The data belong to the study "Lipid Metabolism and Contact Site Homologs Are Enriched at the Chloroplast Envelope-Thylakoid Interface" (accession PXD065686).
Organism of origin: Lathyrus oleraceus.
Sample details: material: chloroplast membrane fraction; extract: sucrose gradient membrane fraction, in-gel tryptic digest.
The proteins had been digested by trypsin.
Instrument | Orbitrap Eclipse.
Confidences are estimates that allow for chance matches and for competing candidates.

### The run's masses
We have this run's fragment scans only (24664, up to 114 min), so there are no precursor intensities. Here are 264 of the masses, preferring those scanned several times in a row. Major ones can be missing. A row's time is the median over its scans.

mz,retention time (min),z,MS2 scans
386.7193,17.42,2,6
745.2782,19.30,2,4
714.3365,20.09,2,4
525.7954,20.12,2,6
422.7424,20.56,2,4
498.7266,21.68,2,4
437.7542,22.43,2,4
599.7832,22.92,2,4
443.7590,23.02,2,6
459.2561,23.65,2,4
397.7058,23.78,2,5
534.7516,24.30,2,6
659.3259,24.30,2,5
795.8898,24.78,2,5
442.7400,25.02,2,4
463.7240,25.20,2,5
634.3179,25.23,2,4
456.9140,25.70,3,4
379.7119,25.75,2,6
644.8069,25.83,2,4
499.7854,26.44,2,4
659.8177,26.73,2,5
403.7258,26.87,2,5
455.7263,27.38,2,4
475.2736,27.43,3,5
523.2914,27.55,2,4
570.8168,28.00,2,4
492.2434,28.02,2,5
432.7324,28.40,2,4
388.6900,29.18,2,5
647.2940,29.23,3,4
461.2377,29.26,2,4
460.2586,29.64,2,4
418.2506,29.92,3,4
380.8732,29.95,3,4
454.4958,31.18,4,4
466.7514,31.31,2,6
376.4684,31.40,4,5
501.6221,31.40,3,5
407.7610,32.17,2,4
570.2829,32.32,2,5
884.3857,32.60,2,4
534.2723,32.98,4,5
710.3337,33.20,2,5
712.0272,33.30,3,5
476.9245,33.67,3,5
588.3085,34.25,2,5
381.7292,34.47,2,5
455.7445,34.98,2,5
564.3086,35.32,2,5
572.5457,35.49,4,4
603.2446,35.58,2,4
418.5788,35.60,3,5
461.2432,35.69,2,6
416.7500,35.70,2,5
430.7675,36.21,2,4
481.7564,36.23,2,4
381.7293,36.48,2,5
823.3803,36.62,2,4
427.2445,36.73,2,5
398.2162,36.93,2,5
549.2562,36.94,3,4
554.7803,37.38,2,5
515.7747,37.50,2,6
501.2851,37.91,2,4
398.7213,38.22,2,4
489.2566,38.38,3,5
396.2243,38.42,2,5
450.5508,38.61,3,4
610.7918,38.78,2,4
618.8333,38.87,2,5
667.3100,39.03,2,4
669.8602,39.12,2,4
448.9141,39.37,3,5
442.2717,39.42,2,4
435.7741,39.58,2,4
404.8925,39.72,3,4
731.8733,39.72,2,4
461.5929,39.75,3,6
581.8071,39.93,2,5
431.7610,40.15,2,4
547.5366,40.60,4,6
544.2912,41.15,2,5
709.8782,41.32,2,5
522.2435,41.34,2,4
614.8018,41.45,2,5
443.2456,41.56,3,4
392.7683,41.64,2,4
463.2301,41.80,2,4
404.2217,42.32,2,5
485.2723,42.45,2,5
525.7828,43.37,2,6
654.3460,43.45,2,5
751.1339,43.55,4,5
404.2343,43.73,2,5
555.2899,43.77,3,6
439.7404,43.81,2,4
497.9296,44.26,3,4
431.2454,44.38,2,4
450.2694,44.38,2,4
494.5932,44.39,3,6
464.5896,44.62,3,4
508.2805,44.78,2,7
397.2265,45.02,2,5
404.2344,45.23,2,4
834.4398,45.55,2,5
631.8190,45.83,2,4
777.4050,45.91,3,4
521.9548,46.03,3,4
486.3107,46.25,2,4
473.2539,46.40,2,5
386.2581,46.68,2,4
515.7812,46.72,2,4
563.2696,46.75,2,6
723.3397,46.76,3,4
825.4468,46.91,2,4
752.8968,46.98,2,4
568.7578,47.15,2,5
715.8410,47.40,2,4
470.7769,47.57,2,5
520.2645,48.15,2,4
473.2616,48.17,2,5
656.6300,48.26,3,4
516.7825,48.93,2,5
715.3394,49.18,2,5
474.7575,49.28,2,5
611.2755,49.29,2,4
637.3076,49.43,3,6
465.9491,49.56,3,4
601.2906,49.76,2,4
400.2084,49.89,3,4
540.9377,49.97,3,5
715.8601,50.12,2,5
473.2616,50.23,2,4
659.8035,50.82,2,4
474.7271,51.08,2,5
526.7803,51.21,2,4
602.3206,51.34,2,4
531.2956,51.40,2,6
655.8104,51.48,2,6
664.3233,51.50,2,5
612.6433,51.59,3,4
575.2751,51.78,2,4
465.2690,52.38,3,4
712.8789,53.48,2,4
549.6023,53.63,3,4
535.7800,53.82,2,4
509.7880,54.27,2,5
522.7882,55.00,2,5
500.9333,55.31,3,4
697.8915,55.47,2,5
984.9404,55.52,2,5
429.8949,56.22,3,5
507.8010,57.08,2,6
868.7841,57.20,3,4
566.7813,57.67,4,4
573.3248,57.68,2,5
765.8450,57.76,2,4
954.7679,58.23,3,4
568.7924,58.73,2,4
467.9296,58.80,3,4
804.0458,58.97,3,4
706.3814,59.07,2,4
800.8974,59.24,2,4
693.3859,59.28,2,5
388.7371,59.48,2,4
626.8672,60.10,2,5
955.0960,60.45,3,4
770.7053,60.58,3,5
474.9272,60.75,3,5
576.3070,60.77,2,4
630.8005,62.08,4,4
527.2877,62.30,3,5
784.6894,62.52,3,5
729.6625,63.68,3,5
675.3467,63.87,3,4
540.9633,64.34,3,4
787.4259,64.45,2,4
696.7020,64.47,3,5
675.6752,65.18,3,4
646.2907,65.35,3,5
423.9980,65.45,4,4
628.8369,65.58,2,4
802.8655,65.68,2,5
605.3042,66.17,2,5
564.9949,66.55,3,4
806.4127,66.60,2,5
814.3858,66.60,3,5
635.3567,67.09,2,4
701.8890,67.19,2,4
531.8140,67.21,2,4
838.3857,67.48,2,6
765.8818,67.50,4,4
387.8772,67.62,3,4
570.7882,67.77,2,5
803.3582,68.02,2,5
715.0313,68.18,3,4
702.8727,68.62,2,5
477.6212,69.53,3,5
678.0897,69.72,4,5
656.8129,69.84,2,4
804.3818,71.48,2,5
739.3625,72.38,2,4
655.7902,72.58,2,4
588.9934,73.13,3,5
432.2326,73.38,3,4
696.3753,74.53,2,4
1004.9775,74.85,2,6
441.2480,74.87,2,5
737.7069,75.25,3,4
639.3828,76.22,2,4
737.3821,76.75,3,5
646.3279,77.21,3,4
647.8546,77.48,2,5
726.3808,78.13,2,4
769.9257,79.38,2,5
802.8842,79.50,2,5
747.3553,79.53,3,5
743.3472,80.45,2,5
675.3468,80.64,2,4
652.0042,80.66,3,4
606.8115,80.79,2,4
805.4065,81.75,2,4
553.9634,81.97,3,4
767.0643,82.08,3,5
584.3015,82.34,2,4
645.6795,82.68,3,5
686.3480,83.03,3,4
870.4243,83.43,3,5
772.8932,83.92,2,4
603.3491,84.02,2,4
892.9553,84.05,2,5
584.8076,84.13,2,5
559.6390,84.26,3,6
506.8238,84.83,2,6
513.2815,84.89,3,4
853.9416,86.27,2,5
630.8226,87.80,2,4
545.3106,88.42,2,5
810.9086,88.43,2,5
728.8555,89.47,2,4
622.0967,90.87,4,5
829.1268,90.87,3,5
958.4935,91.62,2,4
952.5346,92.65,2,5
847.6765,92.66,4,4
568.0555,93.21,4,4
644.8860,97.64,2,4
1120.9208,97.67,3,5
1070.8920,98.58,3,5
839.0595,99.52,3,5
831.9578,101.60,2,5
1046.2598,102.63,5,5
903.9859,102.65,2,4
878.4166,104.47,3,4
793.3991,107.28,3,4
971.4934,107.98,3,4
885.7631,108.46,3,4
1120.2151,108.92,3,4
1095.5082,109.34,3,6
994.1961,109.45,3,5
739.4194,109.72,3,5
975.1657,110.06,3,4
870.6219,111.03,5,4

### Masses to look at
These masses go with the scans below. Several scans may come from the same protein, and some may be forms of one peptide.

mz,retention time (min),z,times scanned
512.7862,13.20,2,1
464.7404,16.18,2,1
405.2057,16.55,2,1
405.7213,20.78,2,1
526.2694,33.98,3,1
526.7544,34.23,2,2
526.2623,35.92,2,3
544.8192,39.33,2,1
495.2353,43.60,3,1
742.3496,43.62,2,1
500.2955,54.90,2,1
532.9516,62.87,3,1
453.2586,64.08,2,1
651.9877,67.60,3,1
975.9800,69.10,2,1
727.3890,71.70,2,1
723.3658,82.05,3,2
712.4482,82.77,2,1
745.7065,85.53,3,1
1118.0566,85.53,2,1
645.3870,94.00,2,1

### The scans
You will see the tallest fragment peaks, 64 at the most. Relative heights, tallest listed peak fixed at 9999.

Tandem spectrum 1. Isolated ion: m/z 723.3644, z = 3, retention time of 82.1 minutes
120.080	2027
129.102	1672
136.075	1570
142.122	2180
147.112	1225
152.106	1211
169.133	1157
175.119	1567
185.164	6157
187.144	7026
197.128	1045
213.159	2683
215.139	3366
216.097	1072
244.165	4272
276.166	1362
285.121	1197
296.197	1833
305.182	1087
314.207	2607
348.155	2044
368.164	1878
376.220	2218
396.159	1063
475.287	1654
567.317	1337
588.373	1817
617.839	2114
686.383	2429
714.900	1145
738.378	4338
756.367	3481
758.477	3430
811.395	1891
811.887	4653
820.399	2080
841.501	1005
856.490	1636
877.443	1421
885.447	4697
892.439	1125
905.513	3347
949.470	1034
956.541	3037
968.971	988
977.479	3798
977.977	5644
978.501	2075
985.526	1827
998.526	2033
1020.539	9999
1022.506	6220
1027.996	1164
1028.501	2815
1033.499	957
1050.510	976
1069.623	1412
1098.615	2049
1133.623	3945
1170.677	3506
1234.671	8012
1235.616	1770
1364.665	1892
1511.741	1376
Identified fragments: y1 = 175.119 | y6 = 738.378 | y7 = 885.447 | y8 = 1022.506 | y10 = 1235.616 | y11 = 1364.665 | y12 = 1511.741 | y12^2 = 756.367 | y13^2 = 820.399 | y17^2 = 977.479 | y18^2 = 1027.996 | b2 = 215.139 | y13-H2O^2 = 811.395 | y13-NH3^2 = 811.887 | y17-NH3^2 = 968.971 | b2-H2O = 197.128 | a2 = 187.144 | a3 = 244.165 | int(TGG) = 216.097 | int(FGY) = 368.164 | imm. F = 120.080 | imm. Y = 136.075 | y17^2+i = 977.977 | y18^2+i = 1028.501
Proposed sequence: LTGGSIQFENVHFGYLTER, 99%
Protein: ABC transporter B member 25 (KIW84_021583, A0A9D4Y885)
Probably mixed in: VITLDM[Oxidation]GLLVAGTK, 2+, precursor 723.92. Ions: y1 = 147.112 | b2 = 213.159 | y3 = 305.182 | b3 = 314.207 | y4 = 376.220 | y5 = 475.287 | y6 = 588.373 | y8 = 758.477 | y9 = 905.513 | y10 = 1020.539 | y11 = 1133.623 | y12 = 1234.671

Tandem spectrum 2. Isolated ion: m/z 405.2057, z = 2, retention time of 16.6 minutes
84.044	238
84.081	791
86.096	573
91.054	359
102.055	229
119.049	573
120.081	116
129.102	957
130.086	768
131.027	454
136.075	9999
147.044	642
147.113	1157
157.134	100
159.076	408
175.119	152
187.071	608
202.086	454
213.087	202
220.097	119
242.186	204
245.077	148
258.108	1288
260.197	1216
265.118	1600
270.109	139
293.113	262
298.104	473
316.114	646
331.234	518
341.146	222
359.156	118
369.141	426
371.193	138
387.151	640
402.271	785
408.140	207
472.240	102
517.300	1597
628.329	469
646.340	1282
Identified fragments: y1 = 147.113 | y2 = 260.197 | y3 = 331.234 | y4 = 402.271 | y5 = 517.300 | y6 = 646.340 | b2 = 293.113 | b3 = 408.140 | y1-H2O = 129.102 | y1-NH3 = 130.086 | y2-H2O = 242.186 | y6-H2O = 628.329 | a2 = 265.118 | int(DA-CO) = 159.076 | int(DA) = 187.071 | int(ED) = 245.077 | int(DAA) = 258.108 | int(EDA-H2O) = 298.104 | int(EDA) = 316.114 | int(DAAL) = 371.193 | int(EDAA) = 387.151 | imm. E-H2O = 84.044 | imm. K-NH3 = 84.081 | imm. L/I = 86.096 | imm. E = 102.055 | imm. Y = 136.075
Proposed sequence: YEDAALK, 99%
Protein: ABC transporter B member 25 (KIW84_021583, A0A9D4Y885)

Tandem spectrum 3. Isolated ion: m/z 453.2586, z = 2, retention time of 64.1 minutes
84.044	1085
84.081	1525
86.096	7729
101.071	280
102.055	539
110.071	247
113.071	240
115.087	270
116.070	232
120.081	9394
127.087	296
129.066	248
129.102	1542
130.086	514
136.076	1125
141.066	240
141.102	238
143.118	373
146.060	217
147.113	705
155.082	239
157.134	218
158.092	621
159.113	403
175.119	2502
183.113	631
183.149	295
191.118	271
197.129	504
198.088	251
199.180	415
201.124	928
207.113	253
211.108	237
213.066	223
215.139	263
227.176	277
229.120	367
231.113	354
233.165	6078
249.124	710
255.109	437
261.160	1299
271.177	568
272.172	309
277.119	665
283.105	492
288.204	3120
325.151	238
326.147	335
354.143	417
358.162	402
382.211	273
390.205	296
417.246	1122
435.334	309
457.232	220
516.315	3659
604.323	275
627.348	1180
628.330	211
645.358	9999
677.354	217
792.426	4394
Identified fragments: y1 = 175.119 | y2 = 288.204 | y3 = 417.246 | y4 = 516.315 | y5 = 645.358 | y6 = 792.426 | b2 = 261.160 | b3 = 390.205 | y1-NH3 = 158.092 | y2-NH3 = 271.177 | y5-H2O = 627.348 | y5-NH3 = 628.330 | a2 = 233.165 | int(EV-CO) = 201.124 | int(EV-H2O) = 211.108 | int(EV) = 229.120 | int(FE-CO) = 249.124 | int(FE) = 277.119 | int(EVE) = 358.162 | imm. E-H2O = 84.044 | imm. L/I = 86.096 | imm. E = 102.055 | imm. F = 120.081
Proposed sequence: LFEVEIR, 99%
Protein: DNA-directed RNA polymerase subunit beta'' (rpoC2, P12227)

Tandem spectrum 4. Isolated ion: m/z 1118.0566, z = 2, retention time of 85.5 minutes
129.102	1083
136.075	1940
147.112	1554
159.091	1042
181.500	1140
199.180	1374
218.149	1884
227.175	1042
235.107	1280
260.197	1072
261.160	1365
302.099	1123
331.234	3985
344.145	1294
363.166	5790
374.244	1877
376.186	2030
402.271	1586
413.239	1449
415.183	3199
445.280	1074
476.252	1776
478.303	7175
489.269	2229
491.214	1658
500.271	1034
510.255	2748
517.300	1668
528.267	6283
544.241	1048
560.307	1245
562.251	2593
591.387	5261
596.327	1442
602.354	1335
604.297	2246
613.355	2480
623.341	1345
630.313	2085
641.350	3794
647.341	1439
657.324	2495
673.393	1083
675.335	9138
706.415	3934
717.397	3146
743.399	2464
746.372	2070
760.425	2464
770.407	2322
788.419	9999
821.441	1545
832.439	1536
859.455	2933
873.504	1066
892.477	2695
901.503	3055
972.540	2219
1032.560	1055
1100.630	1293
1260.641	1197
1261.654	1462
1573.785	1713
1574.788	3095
Identified fragments: y1 = 147.112 | y2 = 260.197 | y3 = 331.234 | y4 = 402.271 | y5 = 517.300 | y8 = 832.439 | y10 = 1032.560 | y12 = 1260.641 | y15 = 1573.785 | b2 = 235.107 | b3 = 363.166 | b4 = 476.252 | y1-H2O = 129.102 | y5-NH3 = 500.271 | y6-NH3 = 613.355 | imm. Y = 136.075 | imm. W = 159.091 | y12+i = 1261.654 | y15+i = 1574.788
Proposed sequence: YAQLWGQQNNSIDSIDAAIK, 99%
Protein: ABC transporter B member 25 (KIW84_021583, A0A9D4Y885)

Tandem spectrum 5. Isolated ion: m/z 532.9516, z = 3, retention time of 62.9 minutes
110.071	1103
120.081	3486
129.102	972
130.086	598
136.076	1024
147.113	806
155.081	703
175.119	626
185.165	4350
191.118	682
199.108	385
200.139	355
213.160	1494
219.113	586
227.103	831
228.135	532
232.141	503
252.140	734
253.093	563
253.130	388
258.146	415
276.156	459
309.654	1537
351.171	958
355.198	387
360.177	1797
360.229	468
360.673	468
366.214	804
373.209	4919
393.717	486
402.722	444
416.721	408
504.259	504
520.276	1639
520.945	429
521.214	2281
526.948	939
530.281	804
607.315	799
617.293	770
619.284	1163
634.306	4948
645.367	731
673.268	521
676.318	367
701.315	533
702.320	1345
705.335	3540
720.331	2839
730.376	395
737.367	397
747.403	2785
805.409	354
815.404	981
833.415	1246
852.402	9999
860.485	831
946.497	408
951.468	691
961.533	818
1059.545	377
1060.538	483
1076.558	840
Identified fragments: y1 = 147.113 | y2 = 276.156 | y3 = 373.209 | y4 = 520.276 | y6 = 747.403 | y7 = 860.485 | y8 = 961.533 | y9 = 1076.558 | y10^2 = 607.315 | b7 = 737.367 | y1-H2O = 129.102 | y1-NH3 = 130.086 | y2-H2O = 258.146 | y3-H2O = 355.198 | y5-NH3 = 617.293 | y6-NH3 = 730.376 | b3-H2O = 253.130 | b4-H2O = 366.214 | b5-NH3 = 504.259 | b5-H2O^2 = 252.140 | b6-NH3 = 619.284 | b6-H2O^2 = 309.654 | b7-NH3 = 720.331 | b7-H2O^2 = 360.177 | b7-NH3^2 = 360.673 | b8-NH3 = 833.415 | b8-H2O^2 = 416.721 | b9-NH3 = 946.497 | b10-H2O = 1059.545 | b10-NH3 = 1060.538 | b10-H2O^2 = 530.281 | p-H2O^3 = 526.948 | int(PE-CO) = 199.108 | int(LN-CO) = 200.139 | int(PE) = 227.103 | int(LN) = 228.135 | int(HD) = 253.093 | imm. H = 110.071 | imm. F = 120.081
Proposed sequence: QAAIHDTILNFPEK, 99%
Protein: ABC transporter B member 25 (KIW84_021583, A0A9D4Y885)
Probably mixed in: LVFAIC[Carbamidomethyl]EGR, 2+, precursor 532.78. Ions: y1 = 175.119 | b2 = 213.160 | y2 = 232.141 | b3 = 360.229 | y4 = 521.214 | y6 = 705.335 | y7 = 852.402 | y8 = 951.468

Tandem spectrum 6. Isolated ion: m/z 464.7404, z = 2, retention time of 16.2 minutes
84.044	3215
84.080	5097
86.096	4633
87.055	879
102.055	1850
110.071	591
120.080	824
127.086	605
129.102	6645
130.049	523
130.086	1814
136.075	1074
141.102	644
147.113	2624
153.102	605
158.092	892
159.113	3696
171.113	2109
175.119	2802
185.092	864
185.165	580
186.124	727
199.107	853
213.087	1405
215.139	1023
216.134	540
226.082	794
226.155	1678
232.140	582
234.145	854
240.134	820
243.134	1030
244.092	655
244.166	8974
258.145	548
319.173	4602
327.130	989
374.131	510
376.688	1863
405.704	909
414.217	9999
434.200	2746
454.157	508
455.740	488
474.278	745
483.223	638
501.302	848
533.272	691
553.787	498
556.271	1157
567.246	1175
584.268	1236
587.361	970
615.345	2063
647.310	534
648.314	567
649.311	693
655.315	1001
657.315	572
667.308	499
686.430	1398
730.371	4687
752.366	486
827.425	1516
Identified fragments: y1 = 147.113 | y2 = 244.166 | y5 = 501.302 | y6 = 615.345 | y7 = 730.371 | y8 = 827.425 | y8^2 = 414.217 | b2 = 199.107 | y1-H2O = 129.102 | y1-NH3 = 130.086 | y2-H2O = 226.155 | y8-NH3^2 = 405.704 | b7-H2O = 667.308 | a2 = 171.113 | int(SGL-H2O) = 240.134 | int(SGL) = 258.145 | int(PDN) = 327.130 | int(DNSG) = 374.131 | int(PDNSGL) = 584.268 | imm. K-NH3 = 84.080 | imm. L/I = 86.096 | imm. N = 87.055
Proposed sequence: TPDNSGLPK, 99%
Protein: NusB/RsmB/TIM44 domain-containing protein (KIW84_073427, A0A9D4VP56)

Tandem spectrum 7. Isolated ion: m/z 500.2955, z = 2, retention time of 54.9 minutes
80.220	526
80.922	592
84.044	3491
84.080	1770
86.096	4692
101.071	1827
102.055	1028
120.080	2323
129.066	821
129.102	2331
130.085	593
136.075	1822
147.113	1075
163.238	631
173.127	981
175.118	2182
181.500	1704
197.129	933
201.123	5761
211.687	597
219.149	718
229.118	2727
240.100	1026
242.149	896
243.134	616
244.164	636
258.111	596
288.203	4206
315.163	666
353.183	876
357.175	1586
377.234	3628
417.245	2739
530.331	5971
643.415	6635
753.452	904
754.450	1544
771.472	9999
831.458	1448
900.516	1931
Identified fragments: y1 = 175.118 | y2 = 288.203 | y3 = 417.245 | y4 = 530.331 | y5 = 643.415 | y6 = 771.472 | y7 = 900.516 | b2 = 229.118 | b3 = 357.175 | y6-NH3 = 754.450 | y6-H2O^2 = 377.234 | a2 = 201.123 | int(EQ-H2O) = 240.100 | int(QI) = 242.149 | int(LE) = 243.134 | int(EQ) = 258.111 | imm. E-H2O = 84.044 | imm. L/I = 86.096 | imm. Q = 101.071 | imm. E = 102.055
Proposed sequence: VEQILEIR, 99%
Protein: DNA-directed RNA polymerase subunit beta'' (rpoC2, P12227)

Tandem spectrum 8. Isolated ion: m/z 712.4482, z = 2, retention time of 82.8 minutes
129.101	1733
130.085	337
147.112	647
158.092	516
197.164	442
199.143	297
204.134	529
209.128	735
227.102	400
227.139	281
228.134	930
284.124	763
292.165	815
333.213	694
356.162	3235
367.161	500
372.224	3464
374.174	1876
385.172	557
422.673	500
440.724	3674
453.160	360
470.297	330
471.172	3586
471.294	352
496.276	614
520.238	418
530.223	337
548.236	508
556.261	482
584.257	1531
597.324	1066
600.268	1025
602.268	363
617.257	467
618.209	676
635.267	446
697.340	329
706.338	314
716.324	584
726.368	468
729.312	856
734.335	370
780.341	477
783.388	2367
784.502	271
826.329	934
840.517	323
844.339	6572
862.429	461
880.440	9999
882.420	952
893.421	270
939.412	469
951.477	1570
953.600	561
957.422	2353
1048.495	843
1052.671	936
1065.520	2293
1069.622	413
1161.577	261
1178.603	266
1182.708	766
Identified fragments: y1 = 147.112 | y2 = 204.134 | y4 = 372.224 | y5 = 471.294 | y11 = 1069.622 | y12 = 1182.708 | b4 = 470.297 | b8 = 840.517 | b9 = 953.600 | b10 = 1052.671 | y1-H2O = 129.101 | y1-NH3 = 130.085
Proposed sequence: KILDGISLLVPAGK, 90%
Protein: ABC transporter B member 25 (KIW84_021583, A0A9D4Y885)

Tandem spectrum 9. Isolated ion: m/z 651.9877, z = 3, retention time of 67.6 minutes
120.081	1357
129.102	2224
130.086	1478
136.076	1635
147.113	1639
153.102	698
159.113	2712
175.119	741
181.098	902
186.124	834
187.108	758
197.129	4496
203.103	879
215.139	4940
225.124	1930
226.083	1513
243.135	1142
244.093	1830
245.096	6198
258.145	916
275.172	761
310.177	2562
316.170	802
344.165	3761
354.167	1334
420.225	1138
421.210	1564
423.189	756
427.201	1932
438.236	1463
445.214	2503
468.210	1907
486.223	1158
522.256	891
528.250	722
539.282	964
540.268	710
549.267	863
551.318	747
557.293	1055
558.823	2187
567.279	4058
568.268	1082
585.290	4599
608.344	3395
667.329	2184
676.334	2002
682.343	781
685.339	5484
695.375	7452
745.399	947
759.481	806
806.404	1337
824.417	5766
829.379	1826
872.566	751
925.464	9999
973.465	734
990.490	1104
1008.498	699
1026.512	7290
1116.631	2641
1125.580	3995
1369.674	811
Identified fragments: y1 = 147.113 | y2 = 310.177 | y3 = 438.236 | y4 = 551.318 | y5 = 608.344 | y6 = 695.375 | y7 = 824.417 | y8 = 925.464 | y9 = 1026.512 | y10 = 1125.580 | y12 = 1369.674 | y12^2 = 685.339 | b2 = 243.135 | b4 = 486.223 | b5 = 585.290 | b6 = 682.343 | b7 = 829.379 | y1-H2O = 129.102 | y1-NH3 = 130.086 | y3-H2O = 420.225 | y3-NH3 = 421.210 | y7-H2O = 806.404 | y9-H2O = 1008.498 | y12-H2O^2 = 676.334 | b2-H2O = 225.124 | b3-H2O = 354.167 | b4-H2O = 468.210 | b5-H2O = 567.279 | b5-NH3 = 568.268 | a2 = 215.139 | a5 = 557.293 | int(VP) = 197.129 | int(TT) = 203.103 | int(EN-H2O) = 226.083 | int(EN) = 244.093 | int(PM[Oxidation]) = 245.096 | int(SGL) = 258.145 | int(VPM[Oxidation]) = 344.165 | int(PM[Oxidation]VT) = 445.214 | imm. Y = 136.076
Proposed sequence: ELENVPM[Oxidation]VTTESGLQYK, 99%
Protein: peptidylprolyl isomerase (KIW84_075613, A0A9D4VVT5)

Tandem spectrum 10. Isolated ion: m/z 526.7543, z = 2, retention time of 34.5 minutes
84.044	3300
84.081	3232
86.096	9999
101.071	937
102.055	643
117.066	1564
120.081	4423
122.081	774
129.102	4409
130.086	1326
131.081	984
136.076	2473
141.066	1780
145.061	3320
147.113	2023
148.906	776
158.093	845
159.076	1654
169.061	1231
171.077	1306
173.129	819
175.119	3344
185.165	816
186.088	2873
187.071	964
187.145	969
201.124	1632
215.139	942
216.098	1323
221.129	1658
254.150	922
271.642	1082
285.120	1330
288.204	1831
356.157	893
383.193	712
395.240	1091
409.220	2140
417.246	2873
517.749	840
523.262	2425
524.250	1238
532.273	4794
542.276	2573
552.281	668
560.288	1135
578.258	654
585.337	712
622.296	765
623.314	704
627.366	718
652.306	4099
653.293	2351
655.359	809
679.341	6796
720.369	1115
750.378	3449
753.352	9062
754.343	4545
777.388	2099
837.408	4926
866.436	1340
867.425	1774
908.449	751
Identified fragments: y1 = 175.119 | y2 = 288.204 | y3 = 417.246 | y4 = 532.273 | y5 = 679.341 | y6 = 750.378 | y7 = 837.408 | y8 = 908.449 | b2 = 145.061 | b3 = 216.098 | y1-NH3 = 158.093 | b4-H2O = 285.120 | b5-H2O = 356.157 | a2 = 117.066 | p-H2O^2 = 517.749 | imm. E-H2O = 84.044 | imm. L/I = 86.096 | imm. E = 102.055 | imm. F = 120.081
Proposed sequence: SGASAFN[Deamidated]ELR, 99%
Protein: ABC transporter B member 25 (KIW84_021583, A0A9D4Y885)

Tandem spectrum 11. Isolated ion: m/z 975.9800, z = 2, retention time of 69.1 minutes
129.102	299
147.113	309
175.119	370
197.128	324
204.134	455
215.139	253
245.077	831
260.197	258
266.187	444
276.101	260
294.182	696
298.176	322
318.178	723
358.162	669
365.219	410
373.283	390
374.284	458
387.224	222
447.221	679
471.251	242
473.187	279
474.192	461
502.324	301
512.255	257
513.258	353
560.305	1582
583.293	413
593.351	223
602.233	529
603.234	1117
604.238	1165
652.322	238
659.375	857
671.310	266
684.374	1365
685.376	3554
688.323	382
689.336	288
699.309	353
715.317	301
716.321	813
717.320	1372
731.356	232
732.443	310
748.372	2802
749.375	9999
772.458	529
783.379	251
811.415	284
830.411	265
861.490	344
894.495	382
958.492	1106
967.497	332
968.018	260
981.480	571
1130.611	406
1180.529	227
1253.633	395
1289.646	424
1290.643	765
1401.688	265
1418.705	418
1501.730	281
Identified fragments: y1 = 147.113 | y2 = 204.134 | y3 = 318.178 | y4 = 447.221 | y5 = 560.305 | y6 = 659.375 | y7 = 772.458 | y11 = 1289.646 | b2 = 215.139 | b4 = 387.224 | y1-H2O = 129.102 | b2-H2O = 197.128 | b3-H2O = 298.176
Proposed sequence: LTTAM[Oxidation]QC[Carbamidomethyl]DEIIVLENGK, 90%
Protein: ABC transporter B member 25 (KIW84_021583, A0A9D4Y885)

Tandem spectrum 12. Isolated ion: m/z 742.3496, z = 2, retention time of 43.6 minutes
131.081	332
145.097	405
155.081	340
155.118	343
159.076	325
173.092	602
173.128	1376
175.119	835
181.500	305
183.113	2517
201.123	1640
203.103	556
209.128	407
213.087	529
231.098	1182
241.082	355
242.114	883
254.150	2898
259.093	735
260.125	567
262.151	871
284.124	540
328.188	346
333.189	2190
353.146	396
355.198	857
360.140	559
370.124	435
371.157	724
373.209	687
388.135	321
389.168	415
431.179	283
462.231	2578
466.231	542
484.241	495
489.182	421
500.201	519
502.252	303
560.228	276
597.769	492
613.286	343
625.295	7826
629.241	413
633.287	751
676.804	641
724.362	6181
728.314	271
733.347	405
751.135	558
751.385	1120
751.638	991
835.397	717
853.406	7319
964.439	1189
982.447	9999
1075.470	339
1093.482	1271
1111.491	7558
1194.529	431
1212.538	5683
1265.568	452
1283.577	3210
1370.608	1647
Identified fragments: y1 = 175.119 | y2 = 262.151 | y3 = 333.189 | y4 = 462.231 | y5 = 625.295 | y6 = 724.362 | y7 = 853.406 | y8 = 982.447 | y9 = 1111.491 | y10 = 1212.538 | y11 = 1283.577 | y12 = 1370.608 | b2 = 201.123 | b4 = 373.209 | b5 = 502.252 | y7-H2O = 835.397 | y8-H2O = 964.439 | y9-H2O = 1093.482 | y10-H2O = 1194.529 | y10-H2O^2 = 597.769 | y11-H2O = 1265.568 | y11-H2O^2 = 633.287 | y12-H2O^2 = 676.804 | b2-H2O = 183.113 | b3-H2O = 254.150 | b4-H2O = 355.198 | b5-H2O = 484.241 | b6-H2O = 613.286 | a2 = 173.128 | p-H2O^2 = 733.347 | int(SA-CO) = 131.081 | int(AT-CO) = 145.097 | int(AT-H2O) = 155.081 | int(SA) = 159.076 | int(AT) = 173.092 | int(TE-CO) = 203.103 | int(TE-H2O) = 213.087 | int(TE) = 231.098 | int(EE-H2O) = 241.082 | int(SAT-H2O) = 242.114 | int(EE) = 259.093 | int(SAT) = 260.125 | int(TEE) = 360.140 | int(EEE-H2O) = 370.124 | int(EEE) = 388.135 | int(SATE) = 389.168 | int(ATEE) = 431.179 | int(TEEE) = 489.182
Proposed sequence: LSATEEEVYEASR, 99%
Protein: ABC transporter B member 25 (KIW84_021583, A0A9D4Y885)

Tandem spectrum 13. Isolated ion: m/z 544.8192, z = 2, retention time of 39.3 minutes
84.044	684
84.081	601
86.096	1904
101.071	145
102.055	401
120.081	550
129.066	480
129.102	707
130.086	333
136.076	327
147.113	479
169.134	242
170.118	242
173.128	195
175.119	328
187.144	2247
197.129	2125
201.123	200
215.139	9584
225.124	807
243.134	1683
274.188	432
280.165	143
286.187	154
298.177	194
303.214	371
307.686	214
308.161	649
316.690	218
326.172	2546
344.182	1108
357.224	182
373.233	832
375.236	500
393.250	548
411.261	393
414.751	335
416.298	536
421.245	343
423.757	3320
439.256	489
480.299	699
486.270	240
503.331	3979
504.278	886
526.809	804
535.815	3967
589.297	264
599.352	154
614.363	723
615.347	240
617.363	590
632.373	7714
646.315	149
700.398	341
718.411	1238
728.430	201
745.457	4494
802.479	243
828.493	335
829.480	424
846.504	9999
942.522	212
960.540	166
Identified fragments: y1 = 147.113 | y2 = 303.214 | y3 = 416.298 | y4 = 503.331 | y5 = 632.373 | y5^2 = 316.690 | y6 = 745.457 | y6^2 = 373.233 | y7 = 846.504 | y7^2 = 423.757 | y8^2 = 480.299 | b2 = 243.134 | b3 = 344.182 | b8 = 942.522 | y1-H2O = 129.102 | y1-NH3 = 130.086 | y2-NH3 = 286.187 | y5-H2O = 614.363 | y5-NH3 = 615.347 | y5-H2O^2 = 307.686 | y6-NH3 = 728.430 | y7-H2O = 828.493 | y7-NH3 = 829.480 | y7-H2O^2 = 414.751 | b2-H2O = 225.124 | b3-H2O = 326.172 | b4-H2O = 439.256 | a1 = 102.055 | a2 = 215.139 | p-H2O^2 = 535.815 | int(SL-CO) = 173.128 | int(SL) = 201.123 | int(SLR) = 357.224 | int(ESLR) = 486.270 | imm. E-H2O = 84.044 | imm. K-NH3 = 84.081 | imm. L/I = 86.096
Proposed sequence: EITLESLRK, 99%
Protein: ABC transporter B member 25 (KIW84_021583, A0A9D4Y885)

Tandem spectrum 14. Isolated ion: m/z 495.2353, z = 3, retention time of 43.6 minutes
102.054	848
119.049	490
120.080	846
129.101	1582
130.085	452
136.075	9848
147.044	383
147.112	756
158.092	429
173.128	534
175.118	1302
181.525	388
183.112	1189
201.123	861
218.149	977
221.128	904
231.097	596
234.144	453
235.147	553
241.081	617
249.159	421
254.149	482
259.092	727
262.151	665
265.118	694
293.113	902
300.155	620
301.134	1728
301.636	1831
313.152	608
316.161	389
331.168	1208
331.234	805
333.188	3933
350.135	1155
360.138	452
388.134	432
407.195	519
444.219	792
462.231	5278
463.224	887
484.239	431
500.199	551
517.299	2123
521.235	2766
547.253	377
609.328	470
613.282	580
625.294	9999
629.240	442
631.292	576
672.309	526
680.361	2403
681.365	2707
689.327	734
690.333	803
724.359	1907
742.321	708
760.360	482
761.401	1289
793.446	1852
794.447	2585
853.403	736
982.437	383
The same neutral mass as scan 12, in a different charge state and at about the same time. Recurring here: that scan's y1, y2, y3, y4, y5, y6, y7 and y8.
Identified fragments: y1 = 175.118 | y2 = 262.151 | y3 = 333.188 | y4 = 462.231 | y5 = 625.294 | y5^2 = 313.152 | y6 = 724.359 | y7 = 853.403 | y8 = 982.437 | b2 = 201.123 | b6 = 631.292 | y1-NH3 = 158.092 | y3-NH3 = 316.161 | y4-H2O = 444.219 | b2-H2O = 183.112 | b3-H2O = 254.149 | b5-H2O = 484.239 | b6-H2O = 613.282 | b7-H2O = 742.321 | a2 = 173.128 | int(TE) = 231.097 | int(EE-H2O) = 241.081 | int(EE) = 259.092 | int(YE-CO) = 265.118 | int(YE) = 293.113 | int(TEE) = 360.138 | int(EEE) = 388.134 | imm. E = 102.054 | imm. Y = 136.075
Proposed sequence: LSATEEEVYEASR, 99%
Protein: ABC transporter B member 25 (KIW84_021583, A0A9D4Y885)
Probably mixed in: YDKNPALYGELAK, 3+, precursor 494.59. Ions: y1 = 147.112 | y2 = 218.149 | y3 = 331.234 | b3 = 407.195 | y5 = 517.299 | b4 = 521.235 | y6 = 680.361 | b6 = 689.327 | y7 = 793.446

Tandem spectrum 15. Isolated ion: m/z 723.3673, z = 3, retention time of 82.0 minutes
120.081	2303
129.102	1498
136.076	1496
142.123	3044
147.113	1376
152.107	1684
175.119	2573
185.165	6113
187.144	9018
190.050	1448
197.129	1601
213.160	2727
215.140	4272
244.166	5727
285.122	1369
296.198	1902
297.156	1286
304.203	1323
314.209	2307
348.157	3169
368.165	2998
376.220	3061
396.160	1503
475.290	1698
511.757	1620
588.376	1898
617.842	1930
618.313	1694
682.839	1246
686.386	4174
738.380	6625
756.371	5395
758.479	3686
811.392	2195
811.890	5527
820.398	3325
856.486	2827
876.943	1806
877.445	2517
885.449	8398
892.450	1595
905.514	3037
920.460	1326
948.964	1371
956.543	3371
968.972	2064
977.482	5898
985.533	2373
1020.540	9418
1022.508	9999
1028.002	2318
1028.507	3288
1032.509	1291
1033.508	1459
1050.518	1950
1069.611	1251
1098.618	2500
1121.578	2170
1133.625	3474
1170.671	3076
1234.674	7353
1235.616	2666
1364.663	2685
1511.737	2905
The same precursor as scan 1 and at about the same time. The peaks in common include that scan's y8, y10, y11, y12, y12^2, y13^2, y17^2 and y18^2.
Identified fragments: y1 = 175.119 | y6 = 738.380 | y7 = 885.449 | y8 = 1022.508 | y8^2 = 511.757 | y9 = 1121.578 | y10 = 1235.616 | y10^2 = 618.313 | y11 = 1364.663 | y11^2 = 682.839 | y12 = 1511.737 | y12^2 = 756.371 | y13^2 = 820.398 | y14^2 = 876.943 | y15^2 = 920.460 | y16^2 = 948.964 | y17^2 = 977.482 | y18^2 = 1028.002 | b2 = 215.140 | y13-H2O^2 = 811.392 | y13-NH3^2 = 811.890 | y17-NH3^2 = 968.972 | b2-H2O = 197.129 | a2 = 187.144 | a3 = 244.166 | imm. F = 120.081 | imm. Y = 136.076 | y14^2+i = 877.445 | y18^2+i = 1028.507
Proposed sequence: LTGGSIQFENVHFGYLTER, 99%
Protein: ABC transporter B member 25 (KIW84_021583, A0A9D4Y885)
Probably mixed in: VITLDM[Oxidation]GLLVAGTK, 2+, precursor 723.92. Ions: y1 = 147.113 | b2 = 213.160 | b3 = 314.209 | y4 = 376.220 | y5 = 475.290 | y6 = 588.376 | y8 = 758.479 | y9 = 905.514 | y10 = 1020.540 | y11 = 1133.625 | y12 = 1234.674

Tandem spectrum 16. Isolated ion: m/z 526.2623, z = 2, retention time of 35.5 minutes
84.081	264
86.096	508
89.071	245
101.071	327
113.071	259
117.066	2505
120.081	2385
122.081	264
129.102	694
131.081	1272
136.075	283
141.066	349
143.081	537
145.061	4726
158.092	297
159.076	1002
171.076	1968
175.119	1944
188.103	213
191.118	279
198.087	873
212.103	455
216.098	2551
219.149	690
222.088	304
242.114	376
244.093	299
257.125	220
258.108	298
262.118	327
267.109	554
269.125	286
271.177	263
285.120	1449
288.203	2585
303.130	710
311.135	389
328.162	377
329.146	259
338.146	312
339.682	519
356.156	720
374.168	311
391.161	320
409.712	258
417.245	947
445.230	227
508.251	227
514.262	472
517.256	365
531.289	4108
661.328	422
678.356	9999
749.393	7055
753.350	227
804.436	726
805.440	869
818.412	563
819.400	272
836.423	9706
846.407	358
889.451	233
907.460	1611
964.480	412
Compared with scan 10, this peptide measures about 0.98 Da lighter. Recurring here: scan 10's b2, b3, y1, y2 and y3. Moved by the same mass: that scan's y4 to 531.289, y5 to 678.356, y6 to 749.393, y7 to 836.423, y8 to 907.460.
Identified fragments: y1 = 175.119 | y2 = 288.203 | y3 = 417.245 | y4 = 531.289 | y5 = 678.356 | y5^2 = 339.682 | y6 = 749.393 | y7 = 836.423 | y8 = 907.460 | y9 = 964.480 | b2 = 145.061 | b3 = 216.098 | b4 = 303.130 | b5 = 374.168 | y1-NH3 = 158.092 | y2-NH3 = 271.177 | y4-NH3 = 514.262 | y5-NH3 = 661.328 | y7-H2O = 818.412 | y7-NH3 = 819.400 | y7-H2O^2 = 409.712 | y8-H2O = 889.451 | y8-H2O^2 = 445.230 | b3-H2O = 198.087 | b4-H2O = 285.120 | b5-H2O = 356.156 | a2 = 117.066 | a3 = 188.103 | p-H2O^2 = 517.256 | int(AS-CO) = 131.081 | int(AS-H2O) = 141.066 | int(AS) = 159.076 | int(NE) = 244.093 | int(FN) = 262.118 | int(FNE) = 391.161 | imm. L/I = 86.096 | imm. F = 120.081
Proposed sequence: SGASAFNELR, 99%
Protein: ABC transporter B member 25 (KIW84_021583, A0A9D4Y885)

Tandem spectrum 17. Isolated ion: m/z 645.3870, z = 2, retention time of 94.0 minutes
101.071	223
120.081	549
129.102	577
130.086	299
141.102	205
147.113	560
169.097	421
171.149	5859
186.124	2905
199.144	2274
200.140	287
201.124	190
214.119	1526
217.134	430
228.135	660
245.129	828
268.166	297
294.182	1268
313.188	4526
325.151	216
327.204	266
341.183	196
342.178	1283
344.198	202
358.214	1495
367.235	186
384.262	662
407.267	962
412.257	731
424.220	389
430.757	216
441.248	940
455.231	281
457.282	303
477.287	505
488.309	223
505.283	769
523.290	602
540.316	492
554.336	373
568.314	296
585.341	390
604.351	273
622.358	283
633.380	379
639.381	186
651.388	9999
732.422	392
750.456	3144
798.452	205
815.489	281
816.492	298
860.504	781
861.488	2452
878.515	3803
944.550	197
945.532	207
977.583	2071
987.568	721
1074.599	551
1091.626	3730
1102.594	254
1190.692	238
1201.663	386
Identified fragments: y1 = 147.113 | y2 = 294.182 | y3 = 407.267 | y4 = 554.336 | y5 = 651.388 | y6 = 750.456 | y7 = 878.515 | y8 = 977.583 | y9 = 1091.626 | y10 = 1190.692 | b2 = 199.144 | b3 = 313.188 | b4 = 412.257 | b5 = 540.316 | b6 = 639.381 | y1-H2O = 129.102 | y1-NH3 = 130.086 | y7-NH3 = 861.488 | y9-NH3 = 1074.599 | b5-NH3 = 523.290 | b6-NH3 = 622.358 | a2 = 171.149 | a4 = 384.262 | int(VN-CO) = 186.124 | int(VQ-CO) = 200.140 | int(VN) = 214.119 | int(PF-CO) = 217.134 | int(VQ) = 228.135 | int(PF) = 245.129 | int(VQV) = 327.204 | int(NVQ) = 342.178 | int(VPF) = 344.198 | int(PFL) = 358.214 | int(VNVQ) = 441.248 | int(VPFL) = 457.282 | int(PFLF) = 505.283 | imm. Q = 101.071 | imm. F = 120.081
Proposed sequence: VVNVQVPFLFK, 99%
Protein: ABC transporter B member 25 (KIW84_021583, A0A9D4Y885)

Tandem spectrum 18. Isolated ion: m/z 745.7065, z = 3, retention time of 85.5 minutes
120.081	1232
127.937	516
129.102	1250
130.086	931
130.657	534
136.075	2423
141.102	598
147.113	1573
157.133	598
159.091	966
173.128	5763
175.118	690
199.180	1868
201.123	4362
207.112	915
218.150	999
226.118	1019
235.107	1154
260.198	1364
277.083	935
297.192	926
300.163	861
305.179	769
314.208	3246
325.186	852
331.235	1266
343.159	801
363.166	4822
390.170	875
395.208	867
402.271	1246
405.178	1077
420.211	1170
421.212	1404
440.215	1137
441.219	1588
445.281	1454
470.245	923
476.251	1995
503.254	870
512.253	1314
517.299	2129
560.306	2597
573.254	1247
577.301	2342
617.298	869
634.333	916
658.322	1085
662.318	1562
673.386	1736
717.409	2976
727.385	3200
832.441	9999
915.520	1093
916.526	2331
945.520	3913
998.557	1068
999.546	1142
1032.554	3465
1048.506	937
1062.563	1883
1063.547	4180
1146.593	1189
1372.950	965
Same neutral mass as scan 4, at another charge and at about the same time. Shared peaks include that scan's b4, y1, y2, y3, y4, y5, y8 and y10.
Identified fragments: y1 = 147.113 | y2 = 260.198 | y3 = 331.235 | y4 = 402.271 | y5 = 517.299 | y7 = 717.409 | y8 = 832.441 | y9 = 945.520 | y10 = 1032.554 | y11 = 1146.593 | b2 = 235.107 | b3 = 363.166 | b4 = 476.251 | b5 = 662.318 | y1-H2O = 129.102 | y1-NH3 = 130.086 | y3-NH3 = 314.208 | a2 = 207.112 | a5 = 634.333 | int(SI-CO) = 173.128 | int(SI) = 201.123 | imm. Y = 136.075 | imm. W = 159.091
Proposed sequence: YAQLWGQQNNSIDSIDAAIK, 99%
Protein: ABC transporter B member 25 (KIW84_021583, A0A9D4Y885)

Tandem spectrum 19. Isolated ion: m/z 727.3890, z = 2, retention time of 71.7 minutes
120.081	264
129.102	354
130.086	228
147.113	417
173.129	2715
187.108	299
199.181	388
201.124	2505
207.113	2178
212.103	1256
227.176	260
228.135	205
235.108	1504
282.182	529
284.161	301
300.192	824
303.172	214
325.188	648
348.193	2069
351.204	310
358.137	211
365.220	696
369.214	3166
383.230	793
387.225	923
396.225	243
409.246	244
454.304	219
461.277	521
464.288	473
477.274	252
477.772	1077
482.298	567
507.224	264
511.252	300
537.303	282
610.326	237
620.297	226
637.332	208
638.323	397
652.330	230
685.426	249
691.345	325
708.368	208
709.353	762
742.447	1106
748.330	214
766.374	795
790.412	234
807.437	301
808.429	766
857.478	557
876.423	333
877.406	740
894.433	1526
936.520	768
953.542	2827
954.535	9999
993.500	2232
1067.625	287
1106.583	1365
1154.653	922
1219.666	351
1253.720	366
Identified fragments: y1 = 147.113 | y3 = 409.246 | y4 = 537.303 | y5 = 652.330 | y6 = 766.374 | y7 = 894.433 | y8 = 993.500 | y9 = 1106.583 | y10 = 1219.666 | b2 = 235.108 | b3 = 348.193 | b4 = 461.277 | y1-H2O = 129.102 | y1-NH3 = 130.086 | y7-H2O = 876.423 | y7-NH3 = 877.406 | a2 = 207.113 | int(QND) = 358.137 | int(LLVQ) = 454.304 | imm. F = 120.081
Proposed sequence: SFLLVQNDQYVK, 99%
Protein: DNA-directed RNA polymerase subunit beta'' (rpoC2, P12227)
Probably mixed in: TVVSIPNGPSALAVK, 2+, precursor 726.93. Ions: b2 = 201.124 | b3 = 300.192 | b4 = 387.225 | y7 = 685.426 | y8 = 742.447 | y10 = 953.542

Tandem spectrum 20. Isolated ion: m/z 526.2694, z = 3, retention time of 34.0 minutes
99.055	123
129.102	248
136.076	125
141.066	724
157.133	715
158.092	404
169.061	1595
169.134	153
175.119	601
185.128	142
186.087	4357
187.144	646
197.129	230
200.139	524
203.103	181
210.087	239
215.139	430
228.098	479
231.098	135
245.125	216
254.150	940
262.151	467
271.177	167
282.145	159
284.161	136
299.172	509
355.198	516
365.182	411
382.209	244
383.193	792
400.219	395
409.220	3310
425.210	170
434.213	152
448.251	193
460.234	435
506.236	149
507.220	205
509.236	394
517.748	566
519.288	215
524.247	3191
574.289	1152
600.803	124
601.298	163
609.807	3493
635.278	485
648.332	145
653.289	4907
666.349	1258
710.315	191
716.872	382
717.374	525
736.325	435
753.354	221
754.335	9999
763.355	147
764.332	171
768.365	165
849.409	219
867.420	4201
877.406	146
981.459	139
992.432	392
Identified fragments: y1 = 175.119 | y2 = 262.151 | y4 = 448.251 | y5 = 519.288 | y6 = 648.332 | y7 = 763.355 | y8^2 = 460.234 | y9^2 = 517.748 | y10^2 = 574.289 | y11^2 = 609.807 | y12^2 = 666.349 | y13^2 = 716.872 | y1-NH3 = 158.092 | y2-NH3 = 245.125 | y9-NH3^2 = 509.236 | y11-H2O^2 = 600.803 | y11-NH3^2 = 601.298 | b3-H2O = 228.098 | y13^2+i = 717.374
Proposed sequence: GSTLALDRDEASVSR, 99%
Protein: NusB/RsmB/TIM44 domain-containing protein (KIW84_073427, A0A9D4VP56)

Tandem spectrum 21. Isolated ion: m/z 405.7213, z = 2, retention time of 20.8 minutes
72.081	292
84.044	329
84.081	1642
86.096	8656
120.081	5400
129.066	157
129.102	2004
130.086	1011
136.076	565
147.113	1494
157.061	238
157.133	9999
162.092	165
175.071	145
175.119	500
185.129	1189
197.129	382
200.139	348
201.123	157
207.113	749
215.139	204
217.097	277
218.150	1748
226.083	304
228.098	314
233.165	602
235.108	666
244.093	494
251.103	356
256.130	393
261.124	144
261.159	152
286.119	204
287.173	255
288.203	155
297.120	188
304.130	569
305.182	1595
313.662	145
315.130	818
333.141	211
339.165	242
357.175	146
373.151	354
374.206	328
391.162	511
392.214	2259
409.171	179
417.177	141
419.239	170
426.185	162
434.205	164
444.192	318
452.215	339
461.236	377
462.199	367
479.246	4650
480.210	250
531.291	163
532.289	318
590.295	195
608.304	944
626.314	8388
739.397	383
Identified fragments: y1 = 147.113 | y2 = 218.150 | y3 = 305.182 | y4 = 392.214 | y5 = 479.246 | y6 = 626.314 | y6^2 = 313.662 | y7 = 739.397 | b2 = 185.129 | y1-H2O = 129.102 | y1-NH3 = 130.086 | y2-H2O = 200.139 | y2-NH3 = 201.123 | y3-H2O = 287.173 | y4-H2O = 374.206 | y5-H2O = 461.236 | y6-H2O = 608.304 | a2 = 157.133 | int(SS-H2O) = 157.061 | int(SS) = 175.071 | int(FS-CO) = 207.113 | int(FS-H2O) = 217.097 | int(LF-CO) = 233.165 | int(FS) = 235.108 | int(LF) = 261.159 | int(SSSA) = 333.141 | int(FSSS) = 409.171 | imm. K-NH3 = 84.081 | imm. L/I = 86.096 | imm. F = 120.081
Proposed sequence: ALFSSSAK, 99%
Protein: ABC transporter B member 25 (KIW84_021583, A0A9D4Y885)

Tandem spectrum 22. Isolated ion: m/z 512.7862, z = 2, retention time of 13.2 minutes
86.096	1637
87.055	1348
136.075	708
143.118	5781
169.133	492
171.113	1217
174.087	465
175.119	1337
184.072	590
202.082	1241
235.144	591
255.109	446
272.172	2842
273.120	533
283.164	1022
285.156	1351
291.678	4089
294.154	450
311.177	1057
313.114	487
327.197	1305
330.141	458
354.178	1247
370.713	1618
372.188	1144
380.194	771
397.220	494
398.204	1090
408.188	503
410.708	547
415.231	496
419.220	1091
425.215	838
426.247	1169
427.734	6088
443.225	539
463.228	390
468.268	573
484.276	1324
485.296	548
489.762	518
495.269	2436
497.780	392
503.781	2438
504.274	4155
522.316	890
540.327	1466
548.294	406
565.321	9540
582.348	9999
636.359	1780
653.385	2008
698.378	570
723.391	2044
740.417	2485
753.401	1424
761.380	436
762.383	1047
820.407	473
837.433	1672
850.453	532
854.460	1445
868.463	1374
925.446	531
Identified fragments: y1 = 175.119 | y2 = 272.172 | y4 = 485.296 | y5 = 582.348 | y5^2 = 291.678 | y6 = 653.385 | y6^2 = 327.197 | y7 = 740.417 | y7^2 = 370.713 | y8 = 854.460 | y8^2 = 427.734 | y9^2 = 484.276 | b2 = 171.113 | b3 = 285.156 | b4 = 372.188 | b5 = 443.225 | b8 = 753.401 | b9 = 850.453 | y4-NH3 = 468.268 | y5-NH3 = 565.321 | y5-NH3^2 = 283.164 | y6-NH3 = 636.359 | y7-NH3 = 723.391 | y8-NH3 = 837.433 | y8-NH3^2 = 419.220 | b4-H2O = 354.178 | b5-H2O = 425.215 | a2 = 143.118 | a5 = 415.231 | p-H2O^2 = 503.781 | p-NH3^2 = 504.274 | int(NS-CO) = 174.087 | int(NS-H2O) = 184.072 | int(NS) = 202.082 | int(NSA-H2O) = 255.109 | int(NSA) = 273.120 | imm. L/I = 86.096 | imm. N = 87.055
Proposed sequence: GLNSAPGRPR, 99%
Protein: peptidylprolyl isomerase (KIW84_075613, A0A9D4VVT5)

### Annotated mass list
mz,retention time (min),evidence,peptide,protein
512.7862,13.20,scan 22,GLNSAPGRPR,peptidylprolyl isomerase (A0A9D4VVT5)
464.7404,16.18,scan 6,TPDNSGLPK,NusB/RsmB/TIM44 domain-containing protein (A0A9D4VP56)
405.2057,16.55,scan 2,YEDAALK,ABC transporter B member 25 (A0A9D4Y885)
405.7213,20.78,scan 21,ALFSSSAK,ABC transporter B member 25 (A0A9D4Y885)
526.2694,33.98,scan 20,GSTLALDRDEASVSR,NusB/RsmB/TIM44 domain-containing protein (A0A9D4VP56)
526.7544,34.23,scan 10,SGASAFN[Deamidated]ELR,ABC transporter B member 25 (A0A9D4Y885)
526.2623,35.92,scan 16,SGASAFNELR,ABC transporter B member 25 (A0A9D4Y885)
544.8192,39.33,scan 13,EITLESLRK,ABC transporter B member 25 (A0A9D4Y885)
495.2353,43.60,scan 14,LSATEEEVYEASR,ABC transporter B member 25 (A0A9D4Y885)
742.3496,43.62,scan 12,LSATEEEVYEASR,ABC transporter B member 25 (A0A9D4Y885)
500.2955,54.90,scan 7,VEQILEIR,rpoC2
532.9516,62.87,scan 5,QAAIHDTILNFPEK,ABC transporter B member 25 (A0A9D4Y885)
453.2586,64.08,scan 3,LFEVEIR,rpoC2
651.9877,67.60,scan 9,ELENVPM[Oxidation]VTTESGLQYK,peptidylprolyl isomerase (A0A9D4VVT5)
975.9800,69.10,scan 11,LTTAM[Oxidation]QC[Carbamidomethyl]DEIIVLENGK,ABC transporter B member 25 (A0A9D4Y885)
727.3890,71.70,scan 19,SFLLVQNDQYVK,rpoC2
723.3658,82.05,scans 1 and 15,LTGGSIQFENVHFGYLTER,ABC transporter B member 25 (A0A9D4Y885)
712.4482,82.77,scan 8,KILDGISLLVPAGK,ABC transporter B member 25 (A0A9D4Y885)
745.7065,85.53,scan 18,YAQLWGQQNNSIDSIDAAIK,ABC transporter B member 25 (A0A9D4Y885)
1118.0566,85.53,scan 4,YAQLWGQQNNSIDSIDAAIK,ABC transporter B member 25 (A0A9D4Y885)
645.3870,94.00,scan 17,VVNVQVPFLFK,ABC transporter B member 25 (A0A9D4Y885)

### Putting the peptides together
- Scans 1, 2, 4, 5, 8, 10, 11, 12, 13, 14, 15, 16, 17, 18 and 21: 11 peptides of ABC transporter B member 25 (KIW84_021583, A0A9D4Y885). These scans cover residues 93-100, 162-172, 213-222, 375-381, 477-509, 548-556, 581-607, 677-693 and 710-729 of its 732 residues.
- Scans 3, 7 and 19: 3 peptides of DNA-directed RNA polymerase subunit beta'' (rpoC2, P12227). These scans cover residues 200-211, 938-945 and 1138-1144 of its 1163 residues.
- Scans 6 and 20: 2 peptides of NusB/RsmB/TIM44 domain-containing protein (KIW84_073427, A0A9D4VP56). These scans cover residues 62-85 of its 291 residues.
- Scans 9 and 22: 2 peptides of peptidylprolyl isomerase (KIW84_075613, A0A9D4VVT5). These scans cover residues 104-120 and 199-208 of its 232 residues.